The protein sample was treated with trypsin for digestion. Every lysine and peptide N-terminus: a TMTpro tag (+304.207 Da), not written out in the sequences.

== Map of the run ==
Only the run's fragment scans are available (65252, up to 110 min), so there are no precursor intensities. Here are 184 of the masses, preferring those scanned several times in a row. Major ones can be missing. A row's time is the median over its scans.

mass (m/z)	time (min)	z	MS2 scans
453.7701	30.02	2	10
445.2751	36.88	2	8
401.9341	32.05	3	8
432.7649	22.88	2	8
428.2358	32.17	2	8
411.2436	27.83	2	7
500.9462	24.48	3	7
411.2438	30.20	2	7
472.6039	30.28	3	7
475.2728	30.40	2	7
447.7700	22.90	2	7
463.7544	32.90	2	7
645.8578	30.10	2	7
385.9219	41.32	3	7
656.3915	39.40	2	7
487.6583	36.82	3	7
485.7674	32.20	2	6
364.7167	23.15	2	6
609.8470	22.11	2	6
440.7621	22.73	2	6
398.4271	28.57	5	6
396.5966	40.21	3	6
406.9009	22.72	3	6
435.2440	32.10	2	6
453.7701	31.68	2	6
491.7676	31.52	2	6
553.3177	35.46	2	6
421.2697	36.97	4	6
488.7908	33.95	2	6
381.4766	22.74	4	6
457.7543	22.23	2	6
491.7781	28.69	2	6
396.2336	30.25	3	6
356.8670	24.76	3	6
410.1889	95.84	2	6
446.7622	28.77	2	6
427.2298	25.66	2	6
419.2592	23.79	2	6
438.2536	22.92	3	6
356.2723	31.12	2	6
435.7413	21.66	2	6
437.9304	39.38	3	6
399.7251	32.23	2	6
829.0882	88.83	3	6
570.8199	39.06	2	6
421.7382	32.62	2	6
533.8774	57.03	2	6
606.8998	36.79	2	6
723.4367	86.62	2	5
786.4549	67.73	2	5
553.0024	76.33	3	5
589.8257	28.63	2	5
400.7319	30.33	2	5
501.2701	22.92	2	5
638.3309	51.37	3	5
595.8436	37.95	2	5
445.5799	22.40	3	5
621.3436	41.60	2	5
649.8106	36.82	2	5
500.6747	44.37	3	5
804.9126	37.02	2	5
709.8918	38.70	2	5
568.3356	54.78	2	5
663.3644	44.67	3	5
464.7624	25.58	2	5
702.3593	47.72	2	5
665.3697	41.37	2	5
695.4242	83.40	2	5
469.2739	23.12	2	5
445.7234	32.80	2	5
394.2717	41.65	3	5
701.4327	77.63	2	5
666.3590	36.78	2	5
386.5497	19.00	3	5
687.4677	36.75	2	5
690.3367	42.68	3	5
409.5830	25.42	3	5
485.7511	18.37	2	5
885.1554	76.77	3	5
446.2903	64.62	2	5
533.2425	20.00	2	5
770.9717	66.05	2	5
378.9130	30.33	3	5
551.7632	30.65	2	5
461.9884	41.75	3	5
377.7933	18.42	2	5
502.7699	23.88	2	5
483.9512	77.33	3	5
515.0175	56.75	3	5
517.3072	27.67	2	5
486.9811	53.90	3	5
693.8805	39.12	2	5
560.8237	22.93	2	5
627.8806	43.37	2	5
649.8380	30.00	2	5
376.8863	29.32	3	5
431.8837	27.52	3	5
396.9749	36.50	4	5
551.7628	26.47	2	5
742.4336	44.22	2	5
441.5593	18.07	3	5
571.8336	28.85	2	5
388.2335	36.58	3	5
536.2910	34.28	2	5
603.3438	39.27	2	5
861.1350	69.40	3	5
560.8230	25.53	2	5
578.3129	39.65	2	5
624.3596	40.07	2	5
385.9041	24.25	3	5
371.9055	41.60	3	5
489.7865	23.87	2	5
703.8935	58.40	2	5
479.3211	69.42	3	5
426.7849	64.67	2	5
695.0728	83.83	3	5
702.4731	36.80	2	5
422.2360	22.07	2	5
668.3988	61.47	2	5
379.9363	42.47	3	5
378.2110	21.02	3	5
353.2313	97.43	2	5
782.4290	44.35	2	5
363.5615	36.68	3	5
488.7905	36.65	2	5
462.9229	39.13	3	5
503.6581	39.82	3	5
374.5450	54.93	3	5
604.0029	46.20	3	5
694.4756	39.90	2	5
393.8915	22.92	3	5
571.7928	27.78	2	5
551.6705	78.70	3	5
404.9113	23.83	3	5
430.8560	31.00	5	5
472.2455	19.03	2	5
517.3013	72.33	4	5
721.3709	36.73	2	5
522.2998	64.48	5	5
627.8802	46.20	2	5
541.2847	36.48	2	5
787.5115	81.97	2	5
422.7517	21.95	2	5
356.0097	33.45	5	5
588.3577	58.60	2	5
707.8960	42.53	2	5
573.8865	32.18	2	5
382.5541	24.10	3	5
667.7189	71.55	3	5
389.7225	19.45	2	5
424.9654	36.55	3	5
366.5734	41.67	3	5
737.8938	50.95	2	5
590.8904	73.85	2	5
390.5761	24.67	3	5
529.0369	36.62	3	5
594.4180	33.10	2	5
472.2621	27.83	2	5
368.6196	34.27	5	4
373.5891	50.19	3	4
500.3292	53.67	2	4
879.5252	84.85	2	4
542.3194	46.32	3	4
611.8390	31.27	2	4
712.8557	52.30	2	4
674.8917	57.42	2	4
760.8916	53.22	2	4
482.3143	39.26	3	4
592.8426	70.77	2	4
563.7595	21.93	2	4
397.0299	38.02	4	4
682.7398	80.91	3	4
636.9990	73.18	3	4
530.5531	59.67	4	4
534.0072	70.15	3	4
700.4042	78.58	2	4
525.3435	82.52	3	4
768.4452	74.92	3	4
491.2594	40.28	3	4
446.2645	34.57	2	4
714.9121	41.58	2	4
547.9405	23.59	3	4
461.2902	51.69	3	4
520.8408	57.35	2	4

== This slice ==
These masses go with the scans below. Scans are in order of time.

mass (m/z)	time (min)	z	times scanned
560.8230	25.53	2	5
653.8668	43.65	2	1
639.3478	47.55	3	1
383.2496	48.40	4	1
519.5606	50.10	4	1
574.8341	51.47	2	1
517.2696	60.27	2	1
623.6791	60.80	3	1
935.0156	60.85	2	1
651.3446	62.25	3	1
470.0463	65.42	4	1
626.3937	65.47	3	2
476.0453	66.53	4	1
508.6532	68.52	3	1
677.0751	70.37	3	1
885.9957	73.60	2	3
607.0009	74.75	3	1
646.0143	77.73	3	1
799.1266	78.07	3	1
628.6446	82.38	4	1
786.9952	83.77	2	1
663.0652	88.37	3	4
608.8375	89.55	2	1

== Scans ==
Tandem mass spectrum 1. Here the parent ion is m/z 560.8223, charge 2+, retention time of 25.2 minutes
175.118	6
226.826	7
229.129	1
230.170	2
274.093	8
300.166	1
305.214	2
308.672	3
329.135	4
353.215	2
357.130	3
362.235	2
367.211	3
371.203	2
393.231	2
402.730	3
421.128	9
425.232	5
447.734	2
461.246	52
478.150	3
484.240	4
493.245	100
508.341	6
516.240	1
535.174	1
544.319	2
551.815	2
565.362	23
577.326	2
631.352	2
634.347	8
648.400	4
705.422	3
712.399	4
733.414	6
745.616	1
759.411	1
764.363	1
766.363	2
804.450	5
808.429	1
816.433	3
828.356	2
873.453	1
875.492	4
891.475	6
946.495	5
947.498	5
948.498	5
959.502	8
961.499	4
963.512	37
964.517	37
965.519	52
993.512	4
Peaks accounted for:
mz,ion
175.12,y1
544.32,y6
631.35,y7
759.41,y8
362.24,b1
577.33,b3
634.35,b4
733.41,b5
804.45,b6
875.49,b7
229.13,y2-17
300.17,y3-17
371.20,y4-17
705.42,a5
551.82,parent-18(2+)
305.21,cleaved tag
Ranking:
  GQSGVAAAR, 0.90

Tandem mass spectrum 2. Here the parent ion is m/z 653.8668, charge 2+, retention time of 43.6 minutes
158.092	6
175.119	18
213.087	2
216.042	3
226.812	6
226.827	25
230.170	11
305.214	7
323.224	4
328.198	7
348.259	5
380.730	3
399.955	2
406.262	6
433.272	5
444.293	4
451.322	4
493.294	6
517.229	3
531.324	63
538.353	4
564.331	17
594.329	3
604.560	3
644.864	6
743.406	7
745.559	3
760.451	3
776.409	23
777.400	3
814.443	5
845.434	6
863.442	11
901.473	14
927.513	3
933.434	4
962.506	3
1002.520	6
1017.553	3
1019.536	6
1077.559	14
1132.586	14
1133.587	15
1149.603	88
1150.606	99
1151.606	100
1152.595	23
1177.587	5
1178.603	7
Peaks accounted for:
mz,ion
175.12,y1
444.29,y4
531.32,y5
743.41,y7
814.44,y8
901.47,y9
406.26,b1
493.29,b2
564.33,b3
776.41,b5
863.44,b6
962.51,b7
1019.54,b8
158.09,y1-17
328.20,y3-17
845.43,b6-18
644.86,parent-18(2+)
305.21,cleaved tag
Ranking:
  TSAPDSVGLR, 0.99

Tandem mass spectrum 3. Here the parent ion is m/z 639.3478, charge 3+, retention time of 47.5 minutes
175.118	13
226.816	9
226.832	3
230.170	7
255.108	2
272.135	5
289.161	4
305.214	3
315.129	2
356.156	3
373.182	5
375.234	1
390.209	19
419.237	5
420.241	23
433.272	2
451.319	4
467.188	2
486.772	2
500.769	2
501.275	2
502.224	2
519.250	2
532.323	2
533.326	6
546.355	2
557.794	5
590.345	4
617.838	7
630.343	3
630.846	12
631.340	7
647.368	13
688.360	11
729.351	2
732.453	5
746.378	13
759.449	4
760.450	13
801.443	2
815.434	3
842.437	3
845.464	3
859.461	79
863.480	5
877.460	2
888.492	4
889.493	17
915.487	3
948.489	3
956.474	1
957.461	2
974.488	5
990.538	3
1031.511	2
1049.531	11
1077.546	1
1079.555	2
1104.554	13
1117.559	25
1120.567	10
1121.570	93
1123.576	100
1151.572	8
Peaks accounted for:
mz,ion
175.12,y1
375.23,y3
688.36,y6
801.44,y7
915.49,y8
433.27,b1
546.36,b2
863.48,b5
500.77,b6(2+)
557.79,b7(2+)
1121.57,y10-18
845.46,b5-18
305.21,cleaved tag
Ranking:
  QLETSHNIPSESLR via the M+1 peak, 0.99

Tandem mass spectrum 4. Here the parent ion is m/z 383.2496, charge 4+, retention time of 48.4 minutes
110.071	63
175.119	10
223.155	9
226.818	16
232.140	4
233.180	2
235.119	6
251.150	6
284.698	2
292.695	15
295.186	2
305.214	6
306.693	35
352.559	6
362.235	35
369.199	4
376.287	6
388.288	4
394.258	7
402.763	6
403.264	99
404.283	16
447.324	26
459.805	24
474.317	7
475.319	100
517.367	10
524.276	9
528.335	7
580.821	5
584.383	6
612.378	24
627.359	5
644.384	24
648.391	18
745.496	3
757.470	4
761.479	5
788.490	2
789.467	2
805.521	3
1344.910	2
Peaks accounted for:
mz,ion
175.12,y1
805.52,y4
403.26,y4(2+)
459.81,y5(2+)
528.34,y6(2+)
352.56,y6(3+)
362.24,b1
475.32,b2
612.38,b3
306.69,b3(2+)
788.49,y4-17
394.26,y4-18(2+)
447.32,a2
584.38,a3
223.16,int LH-28
251.15,int LH
110.07,Imm-H
305.21,cleaved tag
Ranking:
  GLHIPTKR, 0.99

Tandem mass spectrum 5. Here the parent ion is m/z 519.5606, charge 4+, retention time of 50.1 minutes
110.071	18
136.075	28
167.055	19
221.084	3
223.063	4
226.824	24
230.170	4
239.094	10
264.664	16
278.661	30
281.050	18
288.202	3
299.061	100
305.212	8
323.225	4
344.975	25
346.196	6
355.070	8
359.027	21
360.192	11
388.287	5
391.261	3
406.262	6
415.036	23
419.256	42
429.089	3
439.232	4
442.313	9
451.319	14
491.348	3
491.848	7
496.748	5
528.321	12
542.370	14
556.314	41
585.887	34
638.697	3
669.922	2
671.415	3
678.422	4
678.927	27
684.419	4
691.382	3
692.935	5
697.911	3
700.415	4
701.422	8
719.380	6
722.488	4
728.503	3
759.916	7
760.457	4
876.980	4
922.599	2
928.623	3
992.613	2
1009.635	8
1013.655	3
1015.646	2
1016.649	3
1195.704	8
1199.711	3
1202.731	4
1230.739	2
Peaks accounted for:
mz,ion
451.32,y1
442.31,y2(2+)
491.85,y3(2+)
542.37,y4(2+)
585.89,y5(2+)
678.93,y6(2+)
760.46,y7(2+)
419.26,b1
556.31,b2
278.66,b2(2+)
719.38,b3
360.19,b3(2+)
496.75,b5(2+)
669.92,y6-18(2+)
391.26,a1
528.32,a2
691.38,a3
110.07,Imm-H
136.08,Imm-Y
305.21,cleaved tag
Ranking:
  NHYWSTVKK, 0.99

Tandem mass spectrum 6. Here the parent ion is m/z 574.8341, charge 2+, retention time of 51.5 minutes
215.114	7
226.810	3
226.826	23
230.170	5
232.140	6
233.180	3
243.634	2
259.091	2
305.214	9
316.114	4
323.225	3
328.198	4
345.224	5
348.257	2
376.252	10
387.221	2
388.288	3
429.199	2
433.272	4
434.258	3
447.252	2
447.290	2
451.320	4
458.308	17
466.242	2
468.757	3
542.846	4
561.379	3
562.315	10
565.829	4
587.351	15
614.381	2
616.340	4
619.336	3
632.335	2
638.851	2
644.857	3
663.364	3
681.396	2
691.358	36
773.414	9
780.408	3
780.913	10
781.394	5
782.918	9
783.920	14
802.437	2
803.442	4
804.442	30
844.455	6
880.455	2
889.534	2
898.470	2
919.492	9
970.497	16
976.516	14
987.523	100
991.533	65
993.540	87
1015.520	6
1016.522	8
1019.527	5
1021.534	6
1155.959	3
Peaks accounted for:
mz,ion
232.14,y2
345.22,y3
458.31,y4
587.35,y5
773.41,y7
376.25,b1
433.27,b2
562.32,b3
691.36,b4
804.44,b5
215.11,y2-17
328.20,y3-17
348.26,a1
663.36,a4
565.83,parent-18(2+)
316.11,int GEE
429.20,int GEEL
305.21,cleaved tag
Ranking:
  AGEELLGR, 0.99

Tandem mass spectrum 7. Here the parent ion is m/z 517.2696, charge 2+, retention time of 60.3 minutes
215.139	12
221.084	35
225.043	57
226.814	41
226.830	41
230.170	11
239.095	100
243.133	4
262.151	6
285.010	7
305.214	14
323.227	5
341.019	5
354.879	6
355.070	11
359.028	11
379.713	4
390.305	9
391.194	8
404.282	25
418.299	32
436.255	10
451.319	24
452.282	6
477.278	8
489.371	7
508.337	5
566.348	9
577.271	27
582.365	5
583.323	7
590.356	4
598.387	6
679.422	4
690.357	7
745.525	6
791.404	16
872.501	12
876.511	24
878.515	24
Peaks accounted for: nothing assigned
Ranking: unassigned

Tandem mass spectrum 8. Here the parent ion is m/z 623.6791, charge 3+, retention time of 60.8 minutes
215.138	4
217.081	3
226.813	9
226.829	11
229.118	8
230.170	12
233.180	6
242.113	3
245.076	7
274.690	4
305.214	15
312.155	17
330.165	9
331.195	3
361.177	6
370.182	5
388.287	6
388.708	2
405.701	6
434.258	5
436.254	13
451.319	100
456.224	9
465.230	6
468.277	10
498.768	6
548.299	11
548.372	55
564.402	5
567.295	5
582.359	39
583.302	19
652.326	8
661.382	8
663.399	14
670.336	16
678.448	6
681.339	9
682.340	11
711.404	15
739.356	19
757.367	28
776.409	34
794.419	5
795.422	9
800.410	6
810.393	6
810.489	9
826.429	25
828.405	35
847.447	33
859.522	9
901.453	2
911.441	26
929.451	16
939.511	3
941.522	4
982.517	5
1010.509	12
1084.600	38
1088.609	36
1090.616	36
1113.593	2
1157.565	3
Peaks accounted for:
mz,ion
451.32,y1
548.37,y2
274.69,y2(2+)
663.40,y3
859.52,y5
434.26,b1
548.30,b3
661.38,b4
776.41,b5
847.45,b6
1010.51,b7
982.52,a7
312.16,int PVD
305.21,cleaved tag
Ranking:
  EGGIDAYPVDPK, 0.99

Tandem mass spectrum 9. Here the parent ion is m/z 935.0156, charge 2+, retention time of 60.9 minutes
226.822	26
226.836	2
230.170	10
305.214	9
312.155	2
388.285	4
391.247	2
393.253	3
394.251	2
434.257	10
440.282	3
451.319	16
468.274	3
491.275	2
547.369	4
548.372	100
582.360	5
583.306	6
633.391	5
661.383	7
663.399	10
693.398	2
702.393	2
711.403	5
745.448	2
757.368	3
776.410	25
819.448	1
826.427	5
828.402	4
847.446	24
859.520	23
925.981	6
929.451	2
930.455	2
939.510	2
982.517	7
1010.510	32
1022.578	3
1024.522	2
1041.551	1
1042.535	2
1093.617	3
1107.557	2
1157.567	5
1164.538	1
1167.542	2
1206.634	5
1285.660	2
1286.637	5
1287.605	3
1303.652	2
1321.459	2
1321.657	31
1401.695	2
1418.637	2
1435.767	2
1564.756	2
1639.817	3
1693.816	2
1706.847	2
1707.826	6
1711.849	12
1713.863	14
Same neutral mass as scan 8, in a different charge state and at about the same time. Recurring here: that scan's b4, b5, b6, b7, y1, y2, y3 and y5.
Peaks accounted for:
mz,ion
451.32,y1
548.37,y2
663.40,y3
859.52,y5
1022.58,y6
1093.62,y7
1435.77,y11
434.26,b1
491.28,b2
661.38,b4
776.41,b5
847.45,b6
1010.51,b7
1107.56,b8
1206.63,b9
1321.66,b10
745.45,y4-17
1303.65,b10-18
633.39,a4
819.45,a6
982.52,a7
312.16,int PVD
305.21,cleaved tag
Ranking:
  EGGIDAYPVDPK, 0.99
Probable second peptide in the scan: YDSSATLDEMK/2 at m/z 934.48, with y2 582.36, b2 583.31, y3 711.40, b4 757.37, y4 826.43, b5 828.40, b6 929.45, y5 939.51, b7 1042.54, b8 1157.57, y9 1285.66

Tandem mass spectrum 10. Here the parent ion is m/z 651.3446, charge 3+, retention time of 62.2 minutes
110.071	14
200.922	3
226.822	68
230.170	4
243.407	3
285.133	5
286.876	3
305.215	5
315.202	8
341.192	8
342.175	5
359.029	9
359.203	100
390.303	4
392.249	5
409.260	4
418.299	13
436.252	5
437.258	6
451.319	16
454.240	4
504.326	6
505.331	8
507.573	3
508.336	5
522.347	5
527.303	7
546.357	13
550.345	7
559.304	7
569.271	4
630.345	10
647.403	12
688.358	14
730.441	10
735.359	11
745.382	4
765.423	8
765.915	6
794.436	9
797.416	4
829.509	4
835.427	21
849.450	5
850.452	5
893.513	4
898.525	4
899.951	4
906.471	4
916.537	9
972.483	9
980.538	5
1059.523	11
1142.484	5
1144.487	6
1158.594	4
Peaks accounted for:
mz,ion
359.20,y3
688.36,y6
835.43,y7
972.48,y8
1059.52,y9
1158.59,y10
418.30,b1
546.36,b2
647.40,b3
794.44,b4
893.51,b5
980.54,b6
559.30,b7(2+)
797.42,b11(2+)
341.19,y3-18
342.18,y3-17
730.44,b4-64
829.51,b5-64
916.54,b6-64
390.30,a1
285.13,int HF
110.07,Imm-H
305.22,cleaved tag
Ranking:
  LQTM[+15.9949]VSHFTIDPSR, 0.99

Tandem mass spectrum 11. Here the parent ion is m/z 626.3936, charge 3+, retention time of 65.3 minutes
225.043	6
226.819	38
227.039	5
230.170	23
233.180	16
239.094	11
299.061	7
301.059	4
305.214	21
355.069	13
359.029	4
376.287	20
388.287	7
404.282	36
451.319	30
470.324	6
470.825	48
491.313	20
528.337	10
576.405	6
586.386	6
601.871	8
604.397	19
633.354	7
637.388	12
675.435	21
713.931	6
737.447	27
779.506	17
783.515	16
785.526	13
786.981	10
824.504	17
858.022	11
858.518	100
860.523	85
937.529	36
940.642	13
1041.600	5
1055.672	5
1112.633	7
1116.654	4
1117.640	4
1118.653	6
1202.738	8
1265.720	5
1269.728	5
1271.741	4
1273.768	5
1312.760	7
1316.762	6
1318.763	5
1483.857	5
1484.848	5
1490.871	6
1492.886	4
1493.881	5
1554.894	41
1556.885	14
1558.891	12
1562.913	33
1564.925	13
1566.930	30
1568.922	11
Peaks accounted for:
mz,ion
451.32,y1
940.64,y3
470.83,y3(2+)
1055.67,y4
528.34,y4(2+)
1202.74,y5
601.87,y5(2+)
1273.77,y6
637.39,y6(2+)
737.45,y8(2+)
404.28,b1
491.31,b2
604.40,b3
675.44,b4
937.53,b6
713.93,b8(2+)
586.39,b3-18
376.29,a1
576.41,a3
305.21,cleaved tag
Ranking:
  VSLAFDGKK, 0.99

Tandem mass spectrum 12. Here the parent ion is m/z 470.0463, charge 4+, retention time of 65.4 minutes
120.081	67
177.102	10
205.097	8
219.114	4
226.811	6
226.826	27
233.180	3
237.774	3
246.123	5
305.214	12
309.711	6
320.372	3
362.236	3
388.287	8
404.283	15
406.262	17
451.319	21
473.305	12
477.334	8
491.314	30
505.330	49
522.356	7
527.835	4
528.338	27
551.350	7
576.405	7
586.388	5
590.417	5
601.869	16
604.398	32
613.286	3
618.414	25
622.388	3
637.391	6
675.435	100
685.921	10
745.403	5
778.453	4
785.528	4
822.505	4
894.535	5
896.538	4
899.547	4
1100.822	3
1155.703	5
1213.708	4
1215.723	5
Same neutral mass as scan 11, at another charge and at about the same time. The peaks in common include that scan's b1, b2, b3, b4, y1, y4(2+), y5(2+) and y6(2+).
Peaks accounted for:
mz,ion
451.32,y1
528.34,y4(2+)
601.87,y5(2+)
637.39,y6(2+)
404.28,b1
491.31,b2
604.40,b3
675.44,b4
822.51,b5
473.31,b2-18
586.39,b3-18
576.41,a3
219.11,int AF
120.08,Imm-F
305.21,cleaved tag
Ranking:
  VSLAFDGKK, 0.99

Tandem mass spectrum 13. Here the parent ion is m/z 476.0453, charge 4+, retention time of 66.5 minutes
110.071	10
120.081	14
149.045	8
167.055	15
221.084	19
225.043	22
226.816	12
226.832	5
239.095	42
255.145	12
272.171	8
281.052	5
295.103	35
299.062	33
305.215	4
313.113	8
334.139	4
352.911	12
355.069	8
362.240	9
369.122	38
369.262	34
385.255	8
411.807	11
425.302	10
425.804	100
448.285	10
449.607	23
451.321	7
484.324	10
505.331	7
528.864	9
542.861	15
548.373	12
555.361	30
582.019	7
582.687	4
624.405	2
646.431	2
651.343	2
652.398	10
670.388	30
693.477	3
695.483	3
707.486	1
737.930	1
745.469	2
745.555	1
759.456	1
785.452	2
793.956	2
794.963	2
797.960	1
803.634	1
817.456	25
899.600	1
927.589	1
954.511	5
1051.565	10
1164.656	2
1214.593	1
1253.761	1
Peaks accounted for:
mz,ion
272.17,y2
385.26,y3
484.32,y4
555.36,y5
670.39,y6
817.46,y7
954.51,y8
1051.57,y9
1164.66,y10
369.26,b1(2+)
425.80,b2(2+)
542.86,b4(2+)
362.24,b4(3+)
449.61,b6(3+)
255.15,y2-17
334.14,int FDA
110.07,Imm-H
120.08,Imm-F
305.22,cleaved tag
Ranking:
  KLPHFDAVIPR, 0.99

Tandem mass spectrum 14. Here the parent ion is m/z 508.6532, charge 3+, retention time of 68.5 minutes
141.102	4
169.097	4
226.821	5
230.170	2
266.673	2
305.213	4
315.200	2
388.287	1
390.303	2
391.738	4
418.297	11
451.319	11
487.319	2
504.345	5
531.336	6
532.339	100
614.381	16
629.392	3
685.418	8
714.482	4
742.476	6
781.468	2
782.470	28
Peaks accounted for:
mz,ion
451.32,y1
614.38,y2
685.42,y3
782.47,y4
391.74,y4(2+)
418.30,b1
532.34,b2
629.39,b3
742.48,b4
390.30,a1
504.35,a2
714.48,a4
141.10,int PA-28
169.10,int PA
305.21,cleaved tag
Ranking:
  LNPLPAYK, 0.99

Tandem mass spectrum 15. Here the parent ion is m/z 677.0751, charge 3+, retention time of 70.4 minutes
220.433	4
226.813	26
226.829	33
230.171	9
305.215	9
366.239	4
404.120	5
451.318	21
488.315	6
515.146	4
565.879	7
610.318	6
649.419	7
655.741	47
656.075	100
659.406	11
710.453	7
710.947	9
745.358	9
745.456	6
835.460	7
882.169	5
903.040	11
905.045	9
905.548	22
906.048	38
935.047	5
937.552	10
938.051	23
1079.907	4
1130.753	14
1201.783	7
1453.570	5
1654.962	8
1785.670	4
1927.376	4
Peaks accounted for:
mz,ion
488.32,y4
1130.75,y7
565.88,y7(2+)
1201.78,y8
710.45,y10(2+)
610.32,b3
835.46,b6-64
655.74,parent-64(3+)
305.22,cleaved tag
656.08,parent-64(3+) M+1
Ranking:
  GM[+15.9949]TFAAPIKVTLR, 0.90

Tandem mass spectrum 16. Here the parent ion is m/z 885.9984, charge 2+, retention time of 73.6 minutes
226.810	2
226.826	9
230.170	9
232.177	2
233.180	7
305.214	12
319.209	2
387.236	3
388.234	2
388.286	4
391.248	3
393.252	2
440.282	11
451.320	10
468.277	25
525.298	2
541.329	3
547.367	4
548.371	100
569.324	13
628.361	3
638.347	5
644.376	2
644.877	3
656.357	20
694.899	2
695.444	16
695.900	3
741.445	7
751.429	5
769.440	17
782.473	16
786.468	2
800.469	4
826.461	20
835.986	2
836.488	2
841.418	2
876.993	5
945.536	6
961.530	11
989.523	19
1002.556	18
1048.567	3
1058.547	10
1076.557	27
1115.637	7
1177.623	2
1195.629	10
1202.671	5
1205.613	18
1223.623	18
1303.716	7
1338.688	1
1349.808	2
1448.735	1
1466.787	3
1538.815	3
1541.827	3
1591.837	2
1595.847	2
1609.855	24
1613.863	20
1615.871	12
Peaks accounted for:
mz,ion
451.32,y1
548.37,y2
695.44,y3
782.47,y4
945.54,y5
1002.56,y6
1115.64,y7
1202.67,y8
1303.72,y9
468.28,b1
569.32,b2
656.36,b3
769.44,b4
826.46,b5
989.52,b6
1076.56,b7
1223.62,b8
638.35,b3-18
751.43,b4-18
1058.55,b7-18
1205.61,b8-18
440.28,a1
541.33,a2
628.36,a3
741.45,a4
961.53,a6
1048.57,a7
1195.63,a8
876.99,parent-18(2+)
305.21,cleaved tag
Ranking:
  YTSLGYSFPK, 0.99

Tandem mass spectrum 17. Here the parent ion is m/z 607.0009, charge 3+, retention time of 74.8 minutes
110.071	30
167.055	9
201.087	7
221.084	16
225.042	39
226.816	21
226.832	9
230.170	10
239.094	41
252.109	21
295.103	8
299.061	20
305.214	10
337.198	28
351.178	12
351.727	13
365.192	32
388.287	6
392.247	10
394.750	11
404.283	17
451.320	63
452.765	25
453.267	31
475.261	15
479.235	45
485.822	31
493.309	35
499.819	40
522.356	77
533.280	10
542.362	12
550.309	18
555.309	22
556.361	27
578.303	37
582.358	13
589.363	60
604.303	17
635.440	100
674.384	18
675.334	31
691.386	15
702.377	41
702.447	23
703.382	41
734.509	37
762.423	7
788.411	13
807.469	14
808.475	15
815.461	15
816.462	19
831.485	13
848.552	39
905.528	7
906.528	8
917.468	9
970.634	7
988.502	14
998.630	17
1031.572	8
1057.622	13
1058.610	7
Peaks accounted for:
mz,ion
475.26,y4
604.30,y5
675.33,y6
917.47,y8
988.50,y9
404.28,b1
589.36,b3
702.45,b4
831.49,b5
1031.57,b7
305.21,cleaved tag
Ranking:
  VANLEAQ[+0.9840]LAEAQTR, 0.90

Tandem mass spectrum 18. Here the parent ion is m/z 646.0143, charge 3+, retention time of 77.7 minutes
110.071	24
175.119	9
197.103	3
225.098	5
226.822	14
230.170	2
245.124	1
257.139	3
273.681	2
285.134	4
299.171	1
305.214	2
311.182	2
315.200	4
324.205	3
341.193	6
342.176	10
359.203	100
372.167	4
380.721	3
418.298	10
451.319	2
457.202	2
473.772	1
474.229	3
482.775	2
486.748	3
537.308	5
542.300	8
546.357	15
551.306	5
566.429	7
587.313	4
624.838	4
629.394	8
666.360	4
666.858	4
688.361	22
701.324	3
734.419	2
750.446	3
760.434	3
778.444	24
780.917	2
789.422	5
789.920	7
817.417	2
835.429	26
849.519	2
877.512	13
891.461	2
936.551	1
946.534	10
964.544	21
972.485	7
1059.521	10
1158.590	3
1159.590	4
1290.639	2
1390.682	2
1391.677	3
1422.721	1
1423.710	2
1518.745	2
Against scan 10, this peptide measures about 15.99 Da lighter. The peaks in common include scan 10's b1, b2, y3, y6, y7, y8, y9 and y10. Moved by the same mass, divided by the ion's charge: that scan's b4 to 778.44, b5 to 877.51, b6 to 964.54, b7(2+) to 551.31, b11(2+) to 789.42.
Peaks accounted for:
mz,ion
175.12,y1
359.20,y3
474.23,y4
587.31,y5
688.36,y6
835.43,y7
972.49,y8
486.75,y8(2+)
1059.52,y9
1158.59,y10
1390.68,y12
1518.75,y13
418.30,b1
546.36,b2
778.44,b4
877.51,b5
964.54,b6
551.31,b7(2+)
624.84,b8(2+)
789.42,b11(2+)
245.12,y2-17
341.19,y3-18
342.18,y3-17
457.20,y4-17
817.42,y7-18
629.39,b3-18
760.43,b4-18
946.53,b6-18
542.30,b7-18(2+)
666.36,b9-18(2+)
750.45,a4
849.52,a5
936.55,a6
197.10,int SH-28
225.10,int SH
257.14,int HF-28
285.13,int HF
372.17,int SHF
110.07,Imm-H
305.21,cleaved tag
666.86,b9-18(2+) M+1
789.92,b11(2+) M+1
1159.59,y10 M+1
1391.68,y12 M+1
Ranking:
  LQTMVSHFTIDPSR, 0.99

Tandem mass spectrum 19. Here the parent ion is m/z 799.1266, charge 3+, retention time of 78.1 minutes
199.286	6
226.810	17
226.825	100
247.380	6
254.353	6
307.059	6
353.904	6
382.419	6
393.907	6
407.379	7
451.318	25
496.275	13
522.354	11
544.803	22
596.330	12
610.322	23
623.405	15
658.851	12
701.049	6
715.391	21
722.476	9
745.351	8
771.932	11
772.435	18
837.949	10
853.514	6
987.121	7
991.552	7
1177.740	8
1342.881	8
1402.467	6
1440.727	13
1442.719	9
Peaks accounted for:
mz,ion
451.32,y1
522.35,y2
623.41,y3
722.48,y4
853.51,y5
991.55,b6
496.28,b6(2+)
544.80,b7(2+)
610.32,b8(2+)
658.85,b9(2+)
715.39,b10(2+)
771.93,b11(2+)
772.44,b11(2+) M+1
Ranking:
  LRSQSN[+0.9840]PMPIIMVTAK, 0.65
  LRSQ[+0.9840]SNPMPIIMVTAK, 0.30
These differ only in where the modification sits.

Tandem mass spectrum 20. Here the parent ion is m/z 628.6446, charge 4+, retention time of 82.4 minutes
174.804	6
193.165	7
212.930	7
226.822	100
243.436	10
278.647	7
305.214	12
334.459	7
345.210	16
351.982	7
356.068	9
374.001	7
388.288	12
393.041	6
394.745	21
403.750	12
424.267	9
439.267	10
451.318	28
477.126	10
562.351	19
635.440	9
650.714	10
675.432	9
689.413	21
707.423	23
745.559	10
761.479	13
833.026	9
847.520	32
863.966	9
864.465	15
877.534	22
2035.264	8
Peaks accounted for:
mz,ion
451.32,y1
635.44,y3
847.52,y5
424.27,y5(2+)
761.48,y8(2+)
707.42,b4
877.53,b6
833.03,b10(2+)
689.41,b4-18
675.43,int LEK
305.21,cleaved tag
Ranking:
  SLTTVALLEKPDALK, 0.90

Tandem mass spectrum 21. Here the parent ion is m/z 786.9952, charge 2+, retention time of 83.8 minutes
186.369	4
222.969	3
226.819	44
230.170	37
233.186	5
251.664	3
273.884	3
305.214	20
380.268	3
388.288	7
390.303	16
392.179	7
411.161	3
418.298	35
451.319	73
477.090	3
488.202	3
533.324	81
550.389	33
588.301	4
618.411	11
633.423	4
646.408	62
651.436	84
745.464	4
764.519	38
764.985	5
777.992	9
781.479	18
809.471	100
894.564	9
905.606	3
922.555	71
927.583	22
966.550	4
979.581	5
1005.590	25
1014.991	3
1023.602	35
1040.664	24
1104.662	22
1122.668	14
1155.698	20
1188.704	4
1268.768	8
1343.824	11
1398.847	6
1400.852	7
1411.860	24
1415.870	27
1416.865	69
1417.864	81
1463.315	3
Peaks accounted for:
mz,ion
451.32,y1
550.39,y2
651.44,y3
764.52,y4
927.58,y5
1040.66,y6
1155.70,y7
418.30,b1
533.32,b2
646.41,b3
809.47,b4
922.56,b5
1023.60,b6
1122.67,b7
633.42,y3-18
1005.59,b6-18
1104.66,b7-18
390.30,a1
618.41,a3
781.48,a4
894.56,a5
777.99,parent-18(2+)
392.18,int DLY
305.21,cleaved tag
Ranking:
  LDLYITVK, 0.99

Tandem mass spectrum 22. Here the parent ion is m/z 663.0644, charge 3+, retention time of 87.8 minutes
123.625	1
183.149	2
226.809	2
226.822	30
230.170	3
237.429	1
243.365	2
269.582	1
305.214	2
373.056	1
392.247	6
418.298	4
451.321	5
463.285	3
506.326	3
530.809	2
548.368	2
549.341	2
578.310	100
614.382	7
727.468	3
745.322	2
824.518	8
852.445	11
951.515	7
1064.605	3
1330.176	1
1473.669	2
Peaks accounted for:
mz,ion
451.32,y1
614.38,y2
727.47,y3
824.52,y4
418.30,b1
549.34,b2
852.45,b5
951.52,b6
1064.61,b7
305.21,cleaved tag
Ranking:
  IMSTDVLVPLYK, 0.99

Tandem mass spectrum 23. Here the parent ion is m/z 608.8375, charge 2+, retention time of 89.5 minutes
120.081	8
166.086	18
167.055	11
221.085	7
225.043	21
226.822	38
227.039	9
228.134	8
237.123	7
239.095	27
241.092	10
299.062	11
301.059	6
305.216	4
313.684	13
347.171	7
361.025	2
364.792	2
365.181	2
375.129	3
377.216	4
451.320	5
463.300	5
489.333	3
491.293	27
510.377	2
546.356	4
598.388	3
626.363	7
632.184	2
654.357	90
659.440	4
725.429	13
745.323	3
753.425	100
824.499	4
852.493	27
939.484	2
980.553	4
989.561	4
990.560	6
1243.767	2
Peaks accounted for:
mz,ion
166.09,y1
237.12,y2
365.18,y3
491.29,b1
654.36,b2
753.43,b3
852.49,b4
980.55,b5
347.17,y3-18
463.30,a1
626.36,a2
725.43,a3
824.50,a4
228.13,int VQ
120.08,Imm-F
305.22,cleaved tag
Ranking:
  WYVVQAF, 0.99

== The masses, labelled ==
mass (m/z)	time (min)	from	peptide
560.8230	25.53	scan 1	GQSGVAAAR
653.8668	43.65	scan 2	TSAPDSVGLR
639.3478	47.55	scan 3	QLETSHNIPSESLR via the M+1 peak
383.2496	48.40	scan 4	GLHIPTKR
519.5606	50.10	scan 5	NHYWSTVKK
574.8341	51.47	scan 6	AGEELLGR
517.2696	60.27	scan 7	unlabelled
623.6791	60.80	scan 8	EGGIDAYPVDPK
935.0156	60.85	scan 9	EGGIDAYPVDPK
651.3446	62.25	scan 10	LQTM[+15.9949]VSHFTIDPSR
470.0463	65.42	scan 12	VSLAFDGKK
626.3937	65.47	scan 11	VSLAFDGKK
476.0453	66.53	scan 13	KLPHFDAVIPR
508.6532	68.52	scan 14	LNPLPAYK
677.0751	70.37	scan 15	GM[+15.9949]TFAAPIKVTLR
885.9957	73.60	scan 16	YTSLGYSFPK
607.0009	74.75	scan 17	VANLEAQ[+0.9840]LAEAQTR
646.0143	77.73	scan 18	LQTMVSHFTIDPSR
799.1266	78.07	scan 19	LRSQSN[+0.9840]PMPIIMVTAK (site uncertain)
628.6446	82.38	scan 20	SLTTVALLEKPDALK
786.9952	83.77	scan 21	LDLYITVK
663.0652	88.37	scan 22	IMSTDVLVPLYK
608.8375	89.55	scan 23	WYVVQAF